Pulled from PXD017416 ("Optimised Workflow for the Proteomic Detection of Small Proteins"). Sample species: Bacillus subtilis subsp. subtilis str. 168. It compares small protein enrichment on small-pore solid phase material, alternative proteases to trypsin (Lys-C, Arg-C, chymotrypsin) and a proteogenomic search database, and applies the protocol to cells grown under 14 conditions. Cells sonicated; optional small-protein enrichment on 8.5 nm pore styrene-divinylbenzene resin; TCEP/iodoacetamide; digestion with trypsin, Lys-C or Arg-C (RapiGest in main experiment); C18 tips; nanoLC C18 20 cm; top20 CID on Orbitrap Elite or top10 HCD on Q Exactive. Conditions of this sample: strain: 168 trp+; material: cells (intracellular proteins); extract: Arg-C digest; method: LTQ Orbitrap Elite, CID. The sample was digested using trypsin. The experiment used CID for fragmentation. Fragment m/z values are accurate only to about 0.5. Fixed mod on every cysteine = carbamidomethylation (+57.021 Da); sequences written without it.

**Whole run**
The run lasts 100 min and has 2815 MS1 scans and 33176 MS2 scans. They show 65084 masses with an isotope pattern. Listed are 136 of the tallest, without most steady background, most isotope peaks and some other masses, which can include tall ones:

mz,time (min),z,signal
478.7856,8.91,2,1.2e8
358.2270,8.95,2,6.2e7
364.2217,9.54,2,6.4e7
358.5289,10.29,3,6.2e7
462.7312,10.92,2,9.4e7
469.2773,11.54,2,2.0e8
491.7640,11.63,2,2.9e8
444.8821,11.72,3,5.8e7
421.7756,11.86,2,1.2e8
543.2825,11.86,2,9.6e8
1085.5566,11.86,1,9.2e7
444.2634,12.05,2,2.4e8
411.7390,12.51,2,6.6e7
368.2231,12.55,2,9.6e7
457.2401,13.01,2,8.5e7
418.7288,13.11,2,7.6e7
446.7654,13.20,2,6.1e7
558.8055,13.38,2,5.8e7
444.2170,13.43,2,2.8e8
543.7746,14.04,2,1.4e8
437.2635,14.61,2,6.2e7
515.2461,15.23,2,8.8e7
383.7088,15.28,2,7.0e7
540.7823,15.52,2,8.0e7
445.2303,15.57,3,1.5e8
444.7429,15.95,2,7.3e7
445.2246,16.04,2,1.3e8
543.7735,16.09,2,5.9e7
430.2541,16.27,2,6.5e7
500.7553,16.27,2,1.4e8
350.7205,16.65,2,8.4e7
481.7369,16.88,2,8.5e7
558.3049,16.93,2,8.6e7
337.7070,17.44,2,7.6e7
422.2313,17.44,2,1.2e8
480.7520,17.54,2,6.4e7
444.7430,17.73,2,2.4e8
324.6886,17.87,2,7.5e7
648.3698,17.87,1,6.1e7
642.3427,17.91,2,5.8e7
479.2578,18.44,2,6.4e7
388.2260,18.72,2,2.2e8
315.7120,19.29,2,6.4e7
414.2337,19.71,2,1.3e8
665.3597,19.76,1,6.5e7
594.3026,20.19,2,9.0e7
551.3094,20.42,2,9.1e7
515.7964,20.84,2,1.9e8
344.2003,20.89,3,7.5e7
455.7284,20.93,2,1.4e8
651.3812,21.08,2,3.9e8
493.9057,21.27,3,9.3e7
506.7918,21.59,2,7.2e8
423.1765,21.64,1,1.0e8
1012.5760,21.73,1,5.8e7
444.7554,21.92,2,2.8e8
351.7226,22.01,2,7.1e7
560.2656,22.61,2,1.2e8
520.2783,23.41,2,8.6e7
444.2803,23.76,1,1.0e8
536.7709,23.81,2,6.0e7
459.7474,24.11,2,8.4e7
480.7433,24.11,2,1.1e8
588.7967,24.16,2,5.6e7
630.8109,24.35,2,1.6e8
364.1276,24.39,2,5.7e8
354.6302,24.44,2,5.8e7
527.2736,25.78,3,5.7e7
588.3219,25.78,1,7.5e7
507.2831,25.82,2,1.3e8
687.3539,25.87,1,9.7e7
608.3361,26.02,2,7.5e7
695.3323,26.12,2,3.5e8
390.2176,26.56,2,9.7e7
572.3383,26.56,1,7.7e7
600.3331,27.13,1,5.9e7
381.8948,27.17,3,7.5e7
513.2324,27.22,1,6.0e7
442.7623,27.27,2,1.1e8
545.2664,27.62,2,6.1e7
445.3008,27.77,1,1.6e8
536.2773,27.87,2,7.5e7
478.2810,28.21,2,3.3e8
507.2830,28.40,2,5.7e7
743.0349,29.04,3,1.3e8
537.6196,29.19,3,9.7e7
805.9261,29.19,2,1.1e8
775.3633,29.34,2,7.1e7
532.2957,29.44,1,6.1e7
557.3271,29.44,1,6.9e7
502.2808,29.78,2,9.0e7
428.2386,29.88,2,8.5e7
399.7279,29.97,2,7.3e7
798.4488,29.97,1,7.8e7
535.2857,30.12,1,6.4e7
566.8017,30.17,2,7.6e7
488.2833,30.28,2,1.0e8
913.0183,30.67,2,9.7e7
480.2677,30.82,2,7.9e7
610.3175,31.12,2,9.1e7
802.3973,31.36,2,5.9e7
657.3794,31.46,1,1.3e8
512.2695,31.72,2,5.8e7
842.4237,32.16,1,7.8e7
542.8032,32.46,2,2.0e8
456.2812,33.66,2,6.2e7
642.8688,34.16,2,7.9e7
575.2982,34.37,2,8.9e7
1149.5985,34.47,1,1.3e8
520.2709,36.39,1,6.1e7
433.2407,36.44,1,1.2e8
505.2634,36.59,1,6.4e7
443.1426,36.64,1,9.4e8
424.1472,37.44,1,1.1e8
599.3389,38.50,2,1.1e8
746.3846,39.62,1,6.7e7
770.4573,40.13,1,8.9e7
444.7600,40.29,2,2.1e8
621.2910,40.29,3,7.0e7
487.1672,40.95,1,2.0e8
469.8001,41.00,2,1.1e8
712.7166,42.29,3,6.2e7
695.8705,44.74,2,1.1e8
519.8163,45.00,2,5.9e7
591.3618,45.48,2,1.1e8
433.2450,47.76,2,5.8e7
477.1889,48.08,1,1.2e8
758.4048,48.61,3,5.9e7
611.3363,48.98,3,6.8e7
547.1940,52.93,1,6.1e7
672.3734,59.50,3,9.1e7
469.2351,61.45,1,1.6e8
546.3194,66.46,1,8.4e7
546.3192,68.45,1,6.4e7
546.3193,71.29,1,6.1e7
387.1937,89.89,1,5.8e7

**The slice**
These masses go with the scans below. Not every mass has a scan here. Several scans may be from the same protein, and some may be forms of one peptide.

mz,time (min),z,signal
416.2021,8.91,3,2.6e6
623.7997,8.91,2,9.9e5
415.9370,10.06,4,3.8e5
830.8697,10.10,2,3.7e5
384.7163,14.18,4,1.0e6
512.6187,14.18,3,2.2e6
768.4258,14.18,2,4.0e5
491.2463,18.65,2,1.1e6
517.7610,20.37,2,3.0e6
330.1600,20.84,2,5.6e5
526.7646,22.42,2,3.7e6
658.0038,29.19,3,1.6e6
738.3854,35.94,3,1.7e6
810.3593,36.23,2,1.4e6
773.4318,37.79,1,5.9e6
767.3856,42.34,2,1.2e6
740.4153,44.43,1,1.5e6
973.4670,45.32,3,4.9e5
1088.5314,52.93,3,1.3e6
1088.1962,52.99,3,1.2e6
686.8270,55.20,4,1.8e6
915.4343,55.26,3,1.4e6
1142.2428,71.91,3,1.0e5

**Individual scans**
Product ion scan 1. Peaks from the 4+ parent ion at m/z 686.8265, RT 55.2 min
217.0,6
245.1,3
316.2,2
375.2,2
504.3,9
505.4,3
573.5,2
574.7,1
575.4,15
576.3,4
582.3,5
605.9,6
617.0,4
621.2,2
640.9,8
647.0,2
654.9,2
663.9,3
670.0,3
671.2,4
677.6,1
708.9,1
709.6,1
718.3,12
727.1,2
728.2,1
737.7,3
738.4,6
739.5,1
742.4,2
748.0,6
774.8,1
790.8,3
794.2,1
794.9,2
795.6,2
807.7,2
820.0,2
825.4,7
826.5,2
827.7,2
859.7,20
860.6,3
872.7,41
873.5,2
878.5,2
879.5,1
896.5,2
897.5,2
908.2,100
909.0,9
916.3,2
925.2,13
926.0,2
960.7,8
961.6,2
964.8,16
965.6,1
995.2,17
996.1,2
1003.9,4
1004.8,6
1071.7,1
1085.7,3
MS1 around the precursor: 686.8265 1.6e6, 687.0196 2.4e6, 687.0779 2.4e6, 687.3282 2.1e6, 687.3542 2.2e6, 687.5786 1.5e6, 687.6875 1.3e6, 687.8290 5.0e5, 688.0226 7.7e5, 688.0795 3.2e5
Likeliest peptide: VFIHKDQYDEVVDEMASYAESLR
Confidence: 99%
From: Putative aldehyde dehydrogenase DhaS (dhaS, O34660)
Fragment matches: 504.3: y4 | 505.4: y4 M+1 | 575.4: y5 | 576.3: y5 M+1 | 640.9: b16(3+) | 718.3: b18-H2O(3+) | 737.7: b12(2+) | 738.4: y6 | 739.5: y6 M+1 | 794.9: b13(2+) | 825.4: y7 | 826.5: y7 M+1 | 859.7: b14(2+) | 925.2: b15(2+) | 960.7: b16(2+) | 995.2: b17-H2O(2+) | 1003.9: b17(2+) | 1085.7: b18(2+)

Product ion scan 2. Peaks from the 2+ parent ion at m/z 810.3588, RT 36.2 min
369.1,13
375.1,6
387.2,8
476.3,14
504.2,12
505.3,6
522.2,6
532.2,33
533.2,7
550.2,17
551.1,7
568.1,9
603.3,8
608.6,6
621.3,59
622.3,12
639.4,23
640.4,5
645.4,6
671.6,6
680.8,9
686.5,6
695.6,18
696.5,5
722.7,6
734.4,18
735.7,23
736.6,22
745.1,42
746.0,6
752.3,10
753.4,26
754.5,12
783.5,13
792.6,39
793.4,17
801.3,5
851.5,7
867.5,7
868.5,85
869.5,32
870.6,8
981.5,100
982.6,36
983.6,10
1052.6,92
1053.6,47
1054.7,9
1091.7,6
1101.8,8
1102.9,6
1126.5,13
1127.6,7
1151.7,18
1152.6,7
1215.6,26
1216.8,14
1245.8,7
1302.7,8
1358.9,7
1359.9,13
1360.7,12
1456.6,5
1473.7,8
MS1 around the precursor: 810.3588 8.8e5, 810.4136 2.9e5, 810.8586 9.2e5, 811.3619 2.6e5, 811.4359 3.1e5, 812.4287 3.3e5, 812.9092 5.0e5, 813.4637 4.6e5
Likeliest peptide: EMGSYALDNYTEVK
Confidence: 99%
From: Putative aldehyde dehydrogenase DhaS (dhaS, O34660)
Fragment matches: 387.2: b4-H2O | 476.3: y4 | 550.2: b5-H2O | 551.1: b5-H2O M+1 | 568.1: b5 | 608.6: y10(2+) | 621.3: b6-H2O | 622.3: b6-H2O M+1 | 639.4: y5 or b6 | 734.4: b7-H2O | 752.3: b7 | 753.4: y6 | 754.5: y6 M+1 | 851.5: y7-NH3 | 867.5: b8 | 868.5: y7 | 869.5: y7 M+1 | 981.5: y8 | 982.6: y8 M+1 | 1052.6: y9 | 1053.6: y9 M+1 | 1126.5: b10-H2O | 1215.6: y10 | 1216.8: y10 M+1 | 1302.7: y11 | 1359.9: y12 | 1360.7: y12 M+1 | 1456.6: b13-NH3 | 1473.7: b13

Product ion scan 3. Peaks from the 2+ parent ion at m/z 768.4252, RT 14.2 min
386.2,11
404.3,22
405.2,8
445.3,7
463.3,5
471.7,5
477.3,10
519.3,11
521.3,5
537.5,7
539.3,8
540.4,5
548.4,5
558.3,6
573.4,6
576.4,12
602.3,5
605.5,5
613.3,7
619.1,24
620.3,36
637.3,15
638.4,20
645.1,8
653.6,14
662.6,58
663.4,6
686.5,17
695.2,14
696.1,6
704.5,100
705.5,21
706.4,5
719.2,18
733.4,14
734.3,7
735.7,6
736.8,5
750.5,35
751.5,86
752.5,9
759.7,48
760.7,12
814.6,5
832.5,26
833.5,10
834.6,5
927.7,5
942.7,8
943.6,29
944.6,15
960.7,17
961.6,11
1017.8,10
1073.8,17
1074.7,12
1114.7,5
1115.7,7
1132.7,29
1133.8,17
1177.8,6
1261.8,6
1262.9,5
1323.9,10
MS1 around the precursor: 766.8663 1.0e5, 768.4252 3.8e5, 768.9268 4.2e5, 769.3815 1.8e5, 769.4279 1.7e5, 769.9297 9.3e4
Likeliest peptide: VLSYIQKGKDEGAK
Confidence: 99%
From: Putative aldehyde dehydrogenase DhaS (dhaS, O34660)
Fragment matches: 386.2: y4-H2O | 404.3: y4 | 405.2: y4 M+1 | 445.3: b4-H2O | 463.3: b4 | 519.3: y5 | 537.5: y10(2+) | 548.4: a5 | 558.3: b5-H2O | 576.4: b5 | 619.1: y11(2+) | 662.6: y12(2+) | 686.5: b6-H2O or y7-H2O | 704.5: y7 or b6 | 719.2: y13(2+) | 759.7: precursor-H2O(2+) | 832.5: y8 or b7 | 942.7: y9-H2O | 943.6: y9-NH3 | 944.6: y9-NH3 M+1 | 960.7: y9 | 961.6: y9 M+1 | 1017.8: b9 | 1073.8: y10 | 1074.7: y10 M+1 | 1114.7: b10-H2O | 1115.7: b10-NH3 | 1132.7: b10 | 1133.8: b10 M+1 | 1261.8: b11 | 1262.9: b11 M+1 | 1323.9: y12

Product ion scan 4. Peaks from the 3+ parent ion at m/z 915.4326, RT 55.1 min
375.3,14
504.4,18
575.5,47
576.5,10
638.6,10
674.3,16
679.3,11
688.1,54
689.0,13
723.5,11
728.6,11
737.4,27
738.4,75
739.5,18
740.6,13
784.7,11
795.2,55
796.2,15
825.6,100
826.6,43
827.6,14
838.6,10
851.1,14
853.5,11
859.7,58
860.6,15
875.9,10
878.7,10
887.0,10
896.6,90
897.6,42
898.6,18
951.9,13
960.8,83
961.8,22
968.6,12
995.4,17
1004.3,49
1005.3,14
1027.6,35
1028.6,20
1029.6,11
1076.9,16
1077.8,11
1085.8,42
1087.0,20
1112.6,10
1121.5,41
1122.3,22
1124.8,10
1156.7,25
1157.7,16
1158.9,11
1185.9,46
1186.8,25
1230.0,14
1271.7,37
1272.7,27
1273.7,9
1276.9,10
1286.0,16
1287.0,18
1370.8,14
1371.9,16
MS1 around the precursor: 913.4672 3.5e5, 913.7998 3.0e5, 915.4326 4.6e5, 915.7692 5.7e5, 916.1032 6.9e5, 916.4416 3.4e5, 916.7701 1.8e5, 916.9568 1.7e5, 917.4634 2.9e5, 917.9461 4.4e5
The same neutral mass as scan 1, in a different charge state and at about the same time. Recurring here: that scan's b14(2+), b16(2+), b17(2+), b18(2+), y4, y5, y6 and y7.
Likeliest peptide: VFIHKDQYDEVVDEMASYAESLR
Confidence: 99%
From: Putative aldehyde dehydrogenase DhaS (dhaS, O34660)
Fragment matches: 375.3: y3 | 504.4: y4 | 575.5: y5 | 576.5: y5 M+1 | 638.6: b10(2+) | 688.1: b11(2+) | 723.5: b6-NH3 | 728.6: b12-H2O(2+) | 737.4: b12(2+) | 738.4: y6 | 739.5: y6 M+1 | 795.2: b13(2+) | 825.6: y7 | 826.6: y7 M+1 | 859.7: b14(2+) | 896.6: y8 | 897.6: y8 M+1 | 960.8: b16(2+) | 1004.3: b17(2+) | 1027.6: y9 | 1028.6: y9 M+1 | 1085.8: b18(2+) | 1121.5: b19(2+) | 1124.8: y19(2+) | 1156.7: y10 | 1157.7: y10 M+1 | 1185.9: b20(2+) | 1271.7: y11 | 1272.7: y11 M+1 | 1276.9: b22-H2O(2+) | 1286.0: b22(2+) | 1370.8: y12

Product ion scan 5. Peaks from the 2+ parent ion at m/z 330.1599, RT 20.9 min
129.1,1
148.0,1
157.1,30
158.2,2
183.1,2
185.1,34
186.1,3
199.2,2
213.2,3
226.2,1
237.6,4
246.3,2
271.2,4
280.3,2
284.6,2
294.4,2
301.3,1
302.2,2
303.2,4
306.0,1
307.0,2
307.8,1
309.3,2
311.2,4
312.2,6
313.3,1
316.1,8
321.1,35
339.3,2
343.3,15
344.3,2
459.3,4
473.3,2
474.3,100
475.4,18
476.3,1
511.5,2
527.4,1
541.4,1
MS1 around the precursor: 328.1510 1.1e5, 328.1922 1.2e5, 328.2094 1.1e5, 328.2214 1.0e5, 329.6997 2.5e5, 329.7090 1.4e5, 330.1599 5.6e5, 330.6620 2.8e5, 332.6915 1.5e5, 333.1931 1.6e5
Likeliest peptide: unassigned

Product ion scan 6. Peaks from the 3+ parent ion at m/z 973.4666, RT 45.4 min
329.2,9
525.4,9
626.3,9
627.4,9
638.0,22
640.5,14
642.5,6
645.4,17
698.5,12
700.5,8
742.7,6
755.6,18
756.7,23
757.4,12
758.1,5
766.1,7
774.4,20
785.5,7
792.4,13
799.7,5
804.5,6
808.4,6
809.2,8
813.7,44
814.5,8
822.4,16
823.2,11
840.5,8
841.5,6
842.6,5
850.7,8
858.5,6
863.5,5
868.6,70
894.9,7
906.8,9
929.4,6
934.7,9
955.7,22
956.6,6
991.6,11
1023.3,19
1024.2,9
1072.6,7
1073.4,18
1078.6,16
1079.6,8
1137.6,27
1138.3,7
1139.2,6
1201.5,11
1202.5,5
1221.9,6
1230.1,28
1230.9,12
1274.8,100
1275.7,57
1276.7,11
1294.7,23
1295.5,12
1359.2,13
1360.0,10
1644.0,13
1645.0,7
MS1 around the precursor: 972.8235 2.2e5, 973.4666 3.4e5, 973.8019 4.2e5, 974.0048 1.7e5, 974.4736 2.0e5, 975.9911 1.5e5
Likeliest peptide: YYAGWCTKITGQTIPVSGAYFNYTR selected as M+1
Confidence: 90%
From: Putative aldehyde dehydrogenase DhaS (dhaS, O34660)
Fragment matches: 638.0: y11(2+) | 700.5: y5 | 766.1: b13(2+) | 809.2: y14(2+) | 813.7: b14-H2O(2+) | 863.5: y6 | 934.7: y7 | 991.6: y8 | 1078.6: y9 | 1079.6: y9 M+1 | 1274.8: y11 | 1275.7: y11 M+1 | 1644.0: b14 | 1645.0: b14 M+1

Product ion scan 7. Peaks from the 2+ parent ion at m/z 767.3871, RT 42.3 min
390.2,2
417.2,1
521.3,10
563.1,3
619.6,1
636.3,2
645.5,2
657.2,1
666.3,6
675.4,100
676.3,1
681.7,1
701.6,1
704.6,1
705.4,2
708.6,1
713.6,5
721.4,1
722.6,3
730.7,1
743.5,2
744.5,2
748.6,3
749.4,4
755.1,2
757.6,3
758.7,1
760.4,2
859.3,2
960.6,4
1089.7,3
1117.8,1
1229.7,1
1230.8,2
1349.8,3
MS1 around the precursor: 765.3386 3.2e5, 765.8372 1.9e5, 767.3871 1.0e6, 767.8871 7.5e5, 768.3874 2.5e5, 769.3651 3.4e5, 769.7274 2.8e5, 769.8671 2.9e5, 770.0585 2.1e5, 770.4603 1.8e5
Likeliest peptide: AIPYETVDEVIER
Confidence: 99%
From: Putative aldehyde dehydrogenase DhaS (dhaS, O34660)
Fragment matches: 645.5: y5 | 675.4: b6 | 676.3: b6 M+1 | 743.5: y6-NH3 | 760.4: y6 | 960.6: y8 | 1349.8: y11

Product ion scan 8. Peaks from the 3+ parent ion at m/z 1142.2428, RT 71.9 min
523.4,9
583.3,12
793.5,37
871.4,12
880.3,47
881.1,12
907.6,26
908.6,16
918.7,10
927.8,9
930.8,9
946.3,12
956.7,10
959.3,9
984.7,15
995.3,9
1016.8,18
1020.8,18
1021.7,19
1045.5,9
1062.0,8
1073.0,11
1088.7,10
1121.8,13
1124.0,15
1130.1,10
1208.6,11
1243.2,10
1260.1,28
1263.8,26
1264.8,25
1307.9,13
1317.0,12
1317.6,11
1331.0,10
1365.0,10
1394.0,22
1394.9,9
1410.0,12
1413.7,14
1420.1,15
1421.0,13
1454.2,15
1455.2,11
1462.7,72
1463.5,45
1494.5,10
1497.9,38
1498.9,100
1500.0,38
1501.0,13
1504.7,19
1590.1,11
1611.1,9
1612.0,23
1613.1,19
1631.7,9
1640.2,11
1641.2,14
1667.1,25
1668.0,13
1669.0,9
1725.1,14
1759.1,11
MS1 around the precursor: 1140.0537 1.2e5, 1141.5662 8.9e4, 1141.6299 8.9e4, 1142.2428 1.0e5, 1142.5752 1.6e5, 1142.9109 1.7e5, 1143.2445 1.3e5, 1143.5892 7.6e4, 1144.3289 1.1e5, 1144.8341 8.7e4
Likeliest peptide: DADSIPVNFLHAIDGTPLEGVNELNPLYCLK
Confidence: 99%
From: Biotin synthase (bioB, P53557)
Fragment matches: 583.3: y4 | 793.5: y6 | 880.3: y15(2+) | 907.6: y7 | 908.6: y7 M+1 | 959.3: y17(2+) | 1016.8: y18(2+) | 1020.8: y8 | 1260.1: b24(2+) | 1263.8: y10 | 1264.8: y10 M+1 | 1317.0: b25(2+) | 1394.0: b13 | 1394.9: b13 M+1 | 1420.1: y12 | 1421.0: y12 M+1 | 1462.7: y26(2+) | 1494.5: b28-H2O(2+) | 1640.2: b30(2+) | 1667.1: b16 | 1668.0: b16 M+1 | 1759.1: y15

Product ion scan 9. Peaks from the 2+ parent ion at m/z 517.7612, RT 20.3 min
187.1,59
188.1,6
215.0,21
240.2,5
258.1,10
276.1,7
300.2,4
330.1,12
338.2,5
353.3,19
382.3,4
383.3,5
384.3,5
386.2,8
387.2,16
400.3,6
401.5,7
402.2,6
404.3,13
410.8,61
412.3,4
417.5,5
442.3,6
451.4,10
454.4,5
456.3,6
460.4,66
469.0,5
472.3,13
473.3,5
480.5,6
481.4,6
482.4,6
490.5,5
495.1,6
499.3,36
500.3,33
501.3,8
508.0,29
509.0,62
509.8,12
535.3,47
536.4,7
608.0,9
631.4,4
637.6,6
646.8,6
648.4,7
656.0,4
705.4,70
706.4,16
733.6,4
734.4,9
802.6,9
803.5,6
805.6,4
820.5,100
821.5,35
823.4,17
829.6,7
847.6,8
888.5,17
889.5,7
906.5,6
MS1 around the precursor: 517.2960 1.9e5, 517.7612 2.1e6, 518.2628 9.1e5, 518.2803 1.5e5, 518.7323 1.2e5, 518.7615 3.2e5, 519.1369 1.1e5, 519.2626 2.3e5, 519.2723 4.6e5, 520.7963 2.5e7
Likeliest peptide: DVDGIMKEK
Confidence: 99%
From: Acetylglutamate kinase (argB, P68729)
Fragment matches: 187.1: a2 | 215.0: b2 | 258.1: y2-H2O | 276.1: y2 | 330.1: b3 | 353.3: y6(2+) | 386.2: y3-H2O | 387.2: b4 | 404.3: y3 | 410.8: y7(2+) | 451.4: y8-H2O(2+) | 460.4: y8(2+) | 472.3: a5 | 509.0: precursor-H2O(2+) | 535.3: y4 | 536.4: y4 M+1 | 648.4: y5 | 705.4: y6 | 706.4: y6 M+1 | 820.5: y7 | 821.5: y7 M+1 | 888.5: b8 | 889.5: b8 M+1

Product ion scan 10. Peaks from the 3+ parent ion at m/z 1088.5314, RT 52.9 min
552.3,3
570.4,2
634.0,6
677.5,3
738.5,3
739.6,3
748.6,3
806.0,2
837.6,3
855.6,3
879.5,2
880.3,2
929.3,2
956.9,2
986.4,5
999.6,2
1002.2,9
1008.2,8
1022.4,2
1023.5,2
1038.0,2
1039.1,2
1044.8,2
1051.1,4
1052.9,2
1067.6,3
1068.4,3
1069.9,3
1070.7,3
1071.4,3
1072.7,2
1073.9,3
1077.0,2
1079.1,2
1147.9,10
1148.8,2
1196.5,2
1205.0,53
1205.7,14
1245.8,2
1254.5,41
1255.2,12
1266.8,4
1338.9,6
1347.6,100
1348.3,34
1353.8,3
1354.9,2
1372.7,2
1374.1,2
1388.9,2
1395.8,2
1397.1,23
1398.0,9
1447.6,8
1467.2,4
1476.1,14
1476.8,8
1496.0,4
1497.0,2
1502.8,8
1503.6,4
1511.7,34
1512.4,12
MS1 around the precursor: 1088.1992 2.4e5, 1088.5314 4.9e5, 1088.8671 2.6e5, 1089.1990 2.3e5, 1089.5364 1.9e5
Likeliest peptide: LQAGTVWVN(deam)CYNVFDAASPFGGYKQSGLGR
Confidence: 45%
Competing matches: LQAGTVWVNCYN(deam)VFDAASPFGGYKQSGLGR (confidence 45%)
From: Putative aldehyde dehydrogenase DhaS (dhaS, O34660)
Fragment matches (best match): 552.3: b6-H2O | 570.4: b6 | 634.0: y12(2+) | 677.5: y13(2+) | 748.6: y15(2+) | 806.0: y16(2+) | 855.6: b8 | 879.5: y17(2+) | 1002.2: y28-H2O(3+) | 1067.6: y20(2+) | 1147.9: y21(2+) | 1205.0: y22(2+) | 1254.5: y23(2+) | 1266.8: y12 | 1347.6: y24(2+) | 1353.8: y13 | 1354.9: y13 M+1 | 1397.1: y25(2+) | 1447.6: y26(2+) | 1476.1: y27(2+) | 1511.7: y28(2+)

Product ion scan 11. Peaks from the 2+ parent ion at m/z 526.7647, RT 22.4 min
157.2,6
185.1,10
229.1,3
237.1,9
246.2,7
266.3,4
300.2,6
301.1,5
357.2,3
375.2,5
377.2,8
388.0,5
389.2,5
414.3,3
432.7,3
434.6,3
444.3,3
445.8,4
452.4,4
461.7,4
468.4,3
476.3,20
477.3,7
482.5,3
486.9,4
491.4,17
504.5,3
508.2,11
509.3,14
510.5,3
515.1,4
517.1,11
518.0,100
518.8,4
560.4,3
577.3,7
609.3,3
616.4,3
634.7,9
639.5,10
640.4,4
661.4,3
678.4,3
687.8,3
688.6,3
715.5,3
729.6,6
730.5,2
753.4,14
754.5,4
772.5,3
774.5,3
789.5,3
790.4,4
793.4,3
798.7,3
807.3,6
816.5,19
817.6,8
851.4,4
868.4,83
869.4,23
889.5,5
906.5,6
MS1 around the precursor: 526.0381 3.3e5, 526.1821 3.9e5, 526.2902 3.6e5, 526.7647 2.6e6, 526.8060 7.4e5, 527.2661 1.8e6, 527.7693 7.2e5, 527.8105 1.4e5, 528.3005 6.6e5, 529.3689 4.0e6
Against scan 2, the neutral mass is about 567.19 Da lighter. Recurring here: that scan's y4, y6 and y7. Moved by the same mass: that scan's b7 to 185.1 (b2 here), b8 to 300.2 (b3 here), b13 to 906.5 (b8 here).
Likeliest peptide: ALDNYTEVK
Confidence: 99%
From: Putative aldehyde dehydrogenase DhaS (dhaS, O34660)
Fragment matches: 157.2: a2 | 185.1: b2 | 246.2: y2 | 300.2: b3 | 375.2: y3 | 377.2: y6(2+) | 414.3: b4 | 476.3: y4 | 477.3: y4 M+1 | 491.4: y8(2+) | 518.0: precursor-H2O(2+) | 560.4: b5-NH3 | 577.3: b5 | 639.5: y5 | 640.4: y5 M+1 | 661.4: b6-NH3 | 678.4: b6 | 753.4: y6 | 754.5: y6 M+1 | 790.4: b7-NH3 | 807.3: b7 | 851.4: y7-NH3 | 868.4: y7 | 869.4: y7 M+1 | 889.5: b8-NH3 | 906.5: b8

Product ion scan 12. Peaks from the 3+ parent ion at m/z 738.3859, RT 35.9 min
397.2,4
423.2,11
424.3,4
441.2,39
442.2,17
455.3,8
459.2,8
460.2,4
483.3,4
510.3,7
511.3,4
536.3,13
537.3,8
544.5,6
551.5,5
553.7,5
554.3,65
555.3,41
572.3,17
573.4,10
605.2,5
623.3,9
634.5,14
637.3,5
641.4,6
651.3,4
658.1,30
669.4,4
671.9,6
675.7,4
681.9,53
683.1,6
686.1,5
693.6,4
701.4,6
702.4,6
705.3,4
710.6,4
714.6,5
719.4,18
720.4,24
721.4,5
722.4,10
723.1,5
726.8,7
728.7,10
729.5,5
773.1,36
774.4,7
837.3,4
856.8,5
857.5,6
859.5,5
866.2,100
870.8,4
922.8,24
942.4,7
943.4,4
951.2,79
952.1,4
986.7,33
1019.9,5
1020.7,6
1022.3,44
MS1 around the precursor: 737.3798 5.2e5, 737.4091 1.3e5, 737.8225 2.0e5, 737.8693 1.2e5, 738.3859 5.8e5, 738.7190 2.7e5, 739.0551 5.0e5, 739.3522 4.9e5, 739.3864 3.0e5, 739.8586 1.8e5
Likeliest peptide: GLAAGLWTENVKQAHYIADR
Confidence: 99%
From: Putative aldehyde dehydrogenase DhaS (dhaS, O34660)
Fragment matches: 423.2: y7(2+) | 455.3: a6 | 483.3: b6 | 634.5: y16(3+) | 637.3: y5 | 658.1: y11(2+) | 669.4: b7 | 681.9: y18(3+) | 719.4: y19(3+) | 720.4: b14(2+) | 722.4: y12(2+) | 773.1: y13(2+) | 866.2: y14(2+) | 922.8: y15(2+) | 951.2: y16(2+) | 986.7: y17(2+) | 1022.3: y18(2+)

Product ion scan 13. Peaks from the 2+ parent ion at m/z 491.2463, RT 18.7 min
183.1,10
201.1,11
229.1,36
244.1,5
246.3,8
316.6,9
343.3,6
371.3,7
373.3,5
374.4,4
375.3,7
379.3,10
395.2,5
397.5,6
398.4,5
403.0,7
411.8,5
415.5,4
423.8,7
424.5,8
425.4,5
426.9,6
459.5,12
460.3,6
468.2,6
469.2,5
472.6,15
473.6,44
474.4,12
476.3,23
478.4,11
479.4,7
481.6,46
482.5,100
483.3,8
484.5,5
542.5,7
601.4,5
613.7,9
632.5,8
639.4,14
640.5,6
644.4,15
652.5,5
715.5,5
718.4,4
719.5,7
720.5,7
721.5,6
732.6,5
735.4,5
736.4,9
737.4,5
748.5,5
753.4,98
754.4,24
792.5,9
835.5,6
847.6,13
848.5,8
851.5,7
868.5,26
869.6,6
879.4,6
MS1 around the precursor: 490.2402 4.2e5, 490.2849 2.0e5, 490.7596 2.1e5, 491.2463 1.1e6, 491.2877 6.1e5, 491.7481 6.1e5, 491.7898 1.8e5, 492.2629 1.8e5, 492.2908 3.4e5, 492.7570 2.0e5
Compared with scan 11, the neutral mass is about 71.04 Da lighter. The peaks in common include scan 11's y2, y3, y4, y5, y6 and y7. Shifted by that mass: that scan's b3 to 229.1 (b2 here), b4 to 343.3 (b3 here), b8 to 835.5 (b7 here).
Likeliest peptide: LDNYTEVK
Confidence: 99%
From: Putative aldehyde dehydrogenase DhaS (dhaS, O34660)
Fragment matches: 201.1: a2 | 229.1: b2 | 246.3: y2 | 343.3: b3 | 375.3: y3 | 476.3: y4 | 482.5: precursor-H2O(2+) | 639.4: y5 | 640.5: y5 M+1 | 718.4: b6-H2O | 735.4: y6-H2O | 736.4: b6 or y6-NH3 | 753.4: y6 | 754.4: y6 M+1 | 835.5: b7 | 868.5: y7 | 869.6: y7 M+1

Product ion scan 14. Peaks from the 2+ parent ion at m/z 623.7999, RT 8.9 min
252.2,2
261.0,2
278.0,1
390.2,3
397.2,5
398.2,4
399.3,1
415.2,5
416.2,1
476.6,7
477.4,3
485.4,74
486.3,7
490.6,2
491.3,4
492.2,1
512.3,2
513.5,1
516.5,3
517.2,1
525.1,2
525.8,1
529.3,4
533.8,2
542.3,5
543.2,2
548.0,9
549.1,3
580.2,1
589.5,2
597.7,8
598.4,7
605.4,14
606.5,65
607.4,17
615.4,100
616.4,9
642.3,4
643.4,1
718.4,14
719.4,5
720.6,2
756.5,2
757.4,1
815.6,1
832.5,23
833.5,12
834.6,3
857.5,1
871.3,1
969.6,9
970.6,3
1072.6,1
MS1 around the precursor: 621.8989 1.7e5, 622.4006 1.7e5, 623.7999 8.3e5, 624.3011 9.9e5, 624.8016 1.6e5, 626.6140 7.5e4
Likeliest peptide: YNHNLNTSQR
Confidence: 99%
From: Biotin synthase (bioB, P53557)
Fragment matches: 390.2: y3 | 397.2: b3-H2O | 415.2: b3 | 416.2: b3 M+1 | 485.4: y8(2+) | 491.3: y4 | 492.2: y4 M+1 | 512.3: b4-NH3 | 529.3: b4 | 542.3: y9(2+) | 605.4: y5 | 642.3: b5 | 643.4: b5 M+1 | 718.4: y6 | 719.4: y6 M+1 | 756.5: b6 | 757.4: b6 M+1 | 832.5: y7 | 833.5: y7 M+1 | 969.6: y8 | 970.6: y8 M+1 | 1072.6: b9

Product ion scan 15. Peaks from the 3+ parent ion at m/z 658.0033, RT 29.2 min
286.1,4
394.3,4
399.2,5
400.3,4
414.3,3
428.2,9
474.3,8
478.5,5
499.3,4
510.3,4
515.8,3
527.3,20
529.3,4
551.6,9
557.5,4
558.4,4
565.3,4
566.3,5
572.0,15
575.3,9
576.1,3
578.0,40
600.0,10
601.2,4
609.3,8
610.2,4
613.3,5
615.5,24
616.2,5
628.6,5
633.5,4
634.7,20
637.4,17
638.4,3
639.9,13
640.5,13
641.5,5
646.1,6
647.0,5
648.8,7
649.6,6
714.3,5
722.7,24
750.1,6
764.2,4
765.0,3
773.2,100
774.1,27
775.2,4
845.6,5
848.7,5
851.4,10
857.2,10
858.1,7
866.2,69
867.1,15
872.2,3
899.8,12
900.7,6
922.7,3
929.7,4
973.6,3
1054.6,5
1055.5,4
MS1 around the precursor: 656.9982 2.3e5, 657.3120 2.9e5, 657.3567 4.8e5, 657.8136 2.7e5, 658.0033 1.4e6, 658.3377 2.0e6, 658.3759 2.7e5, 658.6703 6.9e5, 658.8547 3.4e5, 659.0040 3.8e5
Relative to scan 12, this peptide measures about 241.15 Da lighter. Shared peaks include scan 12's y5, y12(2+), y13(2+), y14(2+), y15(2+) and y16(3+). Moved by the same mass, divided by the ion's charge: scan 12's b7 to 428.2 (b4 here), b14(2+) to 600.0 (b11(2+) here).
Likeliest peptide: AGLWTENVKQAHYIADR
Confidence: 99%
From: Putative aldehyde dehydrogenase DhaS (dhaS, O34660)
Fragment matches: 428.2: b4 | 474.3: y4 | 529.3: b5 | 551.6: y9(2+) | 578.0: y14(3+) | 600.0: b11(2+) | 615.5: y15(3+) | 634.7: y16(3+) | 637.4: y5 | 638.4: y5 M+1 | 722.7: y12(2+) | 750.1: b13(2+) | 773.2: y13(2+) | 845.6: y7 | 857.2: y14-H2O(2+) | 866.2: y14(2+) | 899.8: b16(2+) | 922.7: y15(2+) | 973.6: y8

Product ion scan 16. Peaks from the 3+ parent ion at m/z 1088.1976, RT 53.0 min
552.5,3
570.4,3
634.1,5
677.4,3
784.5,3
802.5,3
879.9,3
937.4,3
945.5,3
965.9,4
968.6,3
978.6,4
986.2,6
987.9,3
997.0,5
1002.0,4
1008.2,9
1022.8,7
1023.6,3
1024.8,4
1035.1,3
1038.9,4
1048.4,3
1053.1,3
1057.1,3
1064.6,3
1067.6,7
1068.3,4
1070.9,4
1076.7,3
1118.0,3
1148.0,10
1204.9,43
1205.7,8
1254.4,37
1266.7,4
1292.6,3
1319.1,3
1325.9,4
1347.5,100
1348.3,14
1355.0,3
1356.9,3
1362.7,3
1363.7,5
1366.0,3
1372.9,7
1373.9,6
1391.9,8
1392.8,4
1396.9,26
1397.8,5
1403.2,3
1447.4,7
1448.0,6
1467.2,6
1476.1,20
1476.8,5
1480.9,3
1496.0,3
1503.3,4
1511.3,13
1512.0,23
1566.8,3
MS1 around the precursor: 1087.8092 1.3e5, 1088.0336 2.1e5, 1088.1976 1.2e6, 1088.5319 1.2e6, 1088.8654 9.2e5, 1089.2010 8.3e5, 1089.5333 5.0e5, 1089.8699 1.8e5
Likeliest peptide: LQAGTVWVNCYNVFDAASPFGGYKQSGLGR
Confidence: 99%
From: Putative aldehyde dehydrogenase DhaS (dhaS, O34660)
Fragment matches: 570.4: b6 | 986.2: y19(2+) | 1008.2: y28(3+) | 1067.6: y20(2+) | 1148.0: y21(2+) | 1204.9: y22(2+) | 1254.4: y23(2+) | 1266.7: y12 | 1292.6: b11 | 1347.5: y24(2+) | 1396.9: y25(2+) | 1447.4: y26(2+) | 1476.1: y27(2+) | 1511.3: y28(2+)

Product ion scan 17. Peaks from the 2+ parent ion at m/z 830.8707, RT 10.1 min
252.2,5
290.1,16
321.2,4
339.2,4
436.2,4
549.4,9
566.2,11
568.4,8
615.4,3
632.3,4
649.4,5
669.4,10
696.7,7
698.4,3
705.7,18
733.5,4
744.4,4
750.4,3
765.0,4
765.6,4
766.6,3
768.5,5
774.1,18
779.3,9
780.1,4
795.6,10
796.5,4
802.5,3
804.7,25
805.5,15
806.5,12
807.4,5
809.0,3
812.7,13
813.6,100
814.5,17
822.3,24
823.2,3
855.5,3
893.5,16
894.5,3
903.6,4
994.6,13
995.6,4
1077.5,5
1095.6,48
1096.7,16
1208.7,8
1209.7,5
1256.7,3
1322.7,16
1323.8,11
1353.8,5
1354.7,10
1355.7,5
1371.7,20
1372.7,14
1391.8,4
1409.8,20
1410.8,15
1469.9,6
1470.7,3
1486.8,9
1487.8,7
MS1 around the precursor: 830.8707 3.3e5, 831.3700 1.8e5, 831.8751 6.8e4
Likeliest peptide: NHSNITTSHTYDDR
Confidence: 99%
From: Biotin synthase (bioB, P53557)
Fragment matches: 252.2: b2 | 290.1: y2 | 321.2: b3-H2O | 339.2: b3 | 436.2: b4-NH3 | 549.4: b5-NH3 | 568.4: y4 | 649.4: b6-H2O | 669.4: y5 | 705.7: y12(2+) | 750.4: b7-H2O | 765.0: y13-H2O(2+) | 768.5: b7 | 774.1: y13(2+) | 806.5: y6 | 807.4: y6 M+1 | 822.3: precursor-H2O(2+) | 855.5: b8 | 893.5: y7 | 894.5: y7 M+1 | 994.6: y8 | 995.6: y8 M+1 | 1077.5: y9-H2O | 1095.6: y9 | 1096.7: y9 M+1 | 1208.7: y10 | 1209.7: y10 M+1 | 1256.7: b11 | 1322.7: y11 | 1323.8: y11 M+1 | 1353.8: b12-H2O | 1354.7: b12-NH3 | 1355.7: b12-NH3 M+1 | 1371.7: b12 | 1372.7: b12 M+1 | 1391.8: y12-H2O | 1409.8: y12 | 1410.8: y12 M+1 | 1486.8: b13 | 1487.8: b13 M+1

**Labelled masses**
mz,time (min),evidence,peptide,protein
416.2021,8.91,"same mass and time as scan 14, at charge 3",YNHNLNTSQR,bioB
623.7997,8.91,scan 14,YNHNLNTSQR,bioB
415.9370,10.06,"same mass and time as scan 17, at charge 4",NHSNITTSHTYDDR,bioB
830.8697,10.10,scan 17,NHSNITTSHTYDDR,bioB
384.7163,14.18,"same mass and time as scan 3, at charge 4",VLSYIQKGKDEGAK,dhaS
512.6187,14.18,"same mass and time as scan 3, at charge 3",VLSYIQKGKDEGAK,dhaS
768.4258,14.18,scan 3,VLSYIQKGKDEGAK,dhaS
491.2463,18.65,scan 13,LDNYTEVK,dhaS
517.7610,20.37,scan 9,DVDGIMKEK,argB
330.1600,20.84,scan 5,not assigned,-
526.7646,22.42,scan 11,ALDNYTEVK,dhaS
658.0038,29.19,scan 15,AGLWTENVKQAHYIADR,dhaS
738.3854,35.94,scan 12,GLAAGLWTENVKQAHYIADR,dhaS
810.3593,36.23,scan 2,EMGSYALDNYTEVK,dhaS
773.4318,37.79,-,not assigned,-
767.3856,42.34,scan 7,AIPYETVDEVIER,dhaS
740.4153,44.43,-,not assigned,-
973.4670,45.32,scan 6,YYAGWCTKITGQTIPVSGAYFNYTR selected as M+1,dhaS
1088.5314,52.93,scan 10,LQAGTVWVN(deam)CYNVFDAASPFGGYKQSGLGR (uncertain),dhaS
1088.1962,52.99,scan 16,LQAGTVWVNCYNVFDAASPFGGYKQSGLGR,dhaS
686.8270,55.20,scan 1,VFIHKDQYDEVVDEMASYAESLR,dhaS
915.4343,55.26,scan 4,VFIHKDQYDEVVDEMASYAESLR,dhaS
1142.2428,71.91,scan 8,DADSIPVNFLHAIDGTPLEGVNELNPLYCLK,bioB

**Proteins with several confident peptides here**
- Scans 1, 2, 3, 4, 6, 7, 10, 11, 12, 13, 15 and 16: 10 peptides of Putative aldehyde dehydrogenase DhaS (dhaS, O34660). These scans cover residues 130-154, 306-328, 351-364, 405-417 and 424-487 of its 495 residues.
- Scans 8, 14 and 17: 3 peptides of Biotin synthase (bioB, P53557). These scans cover residues 163-186 and 226-256 of its 335 residues.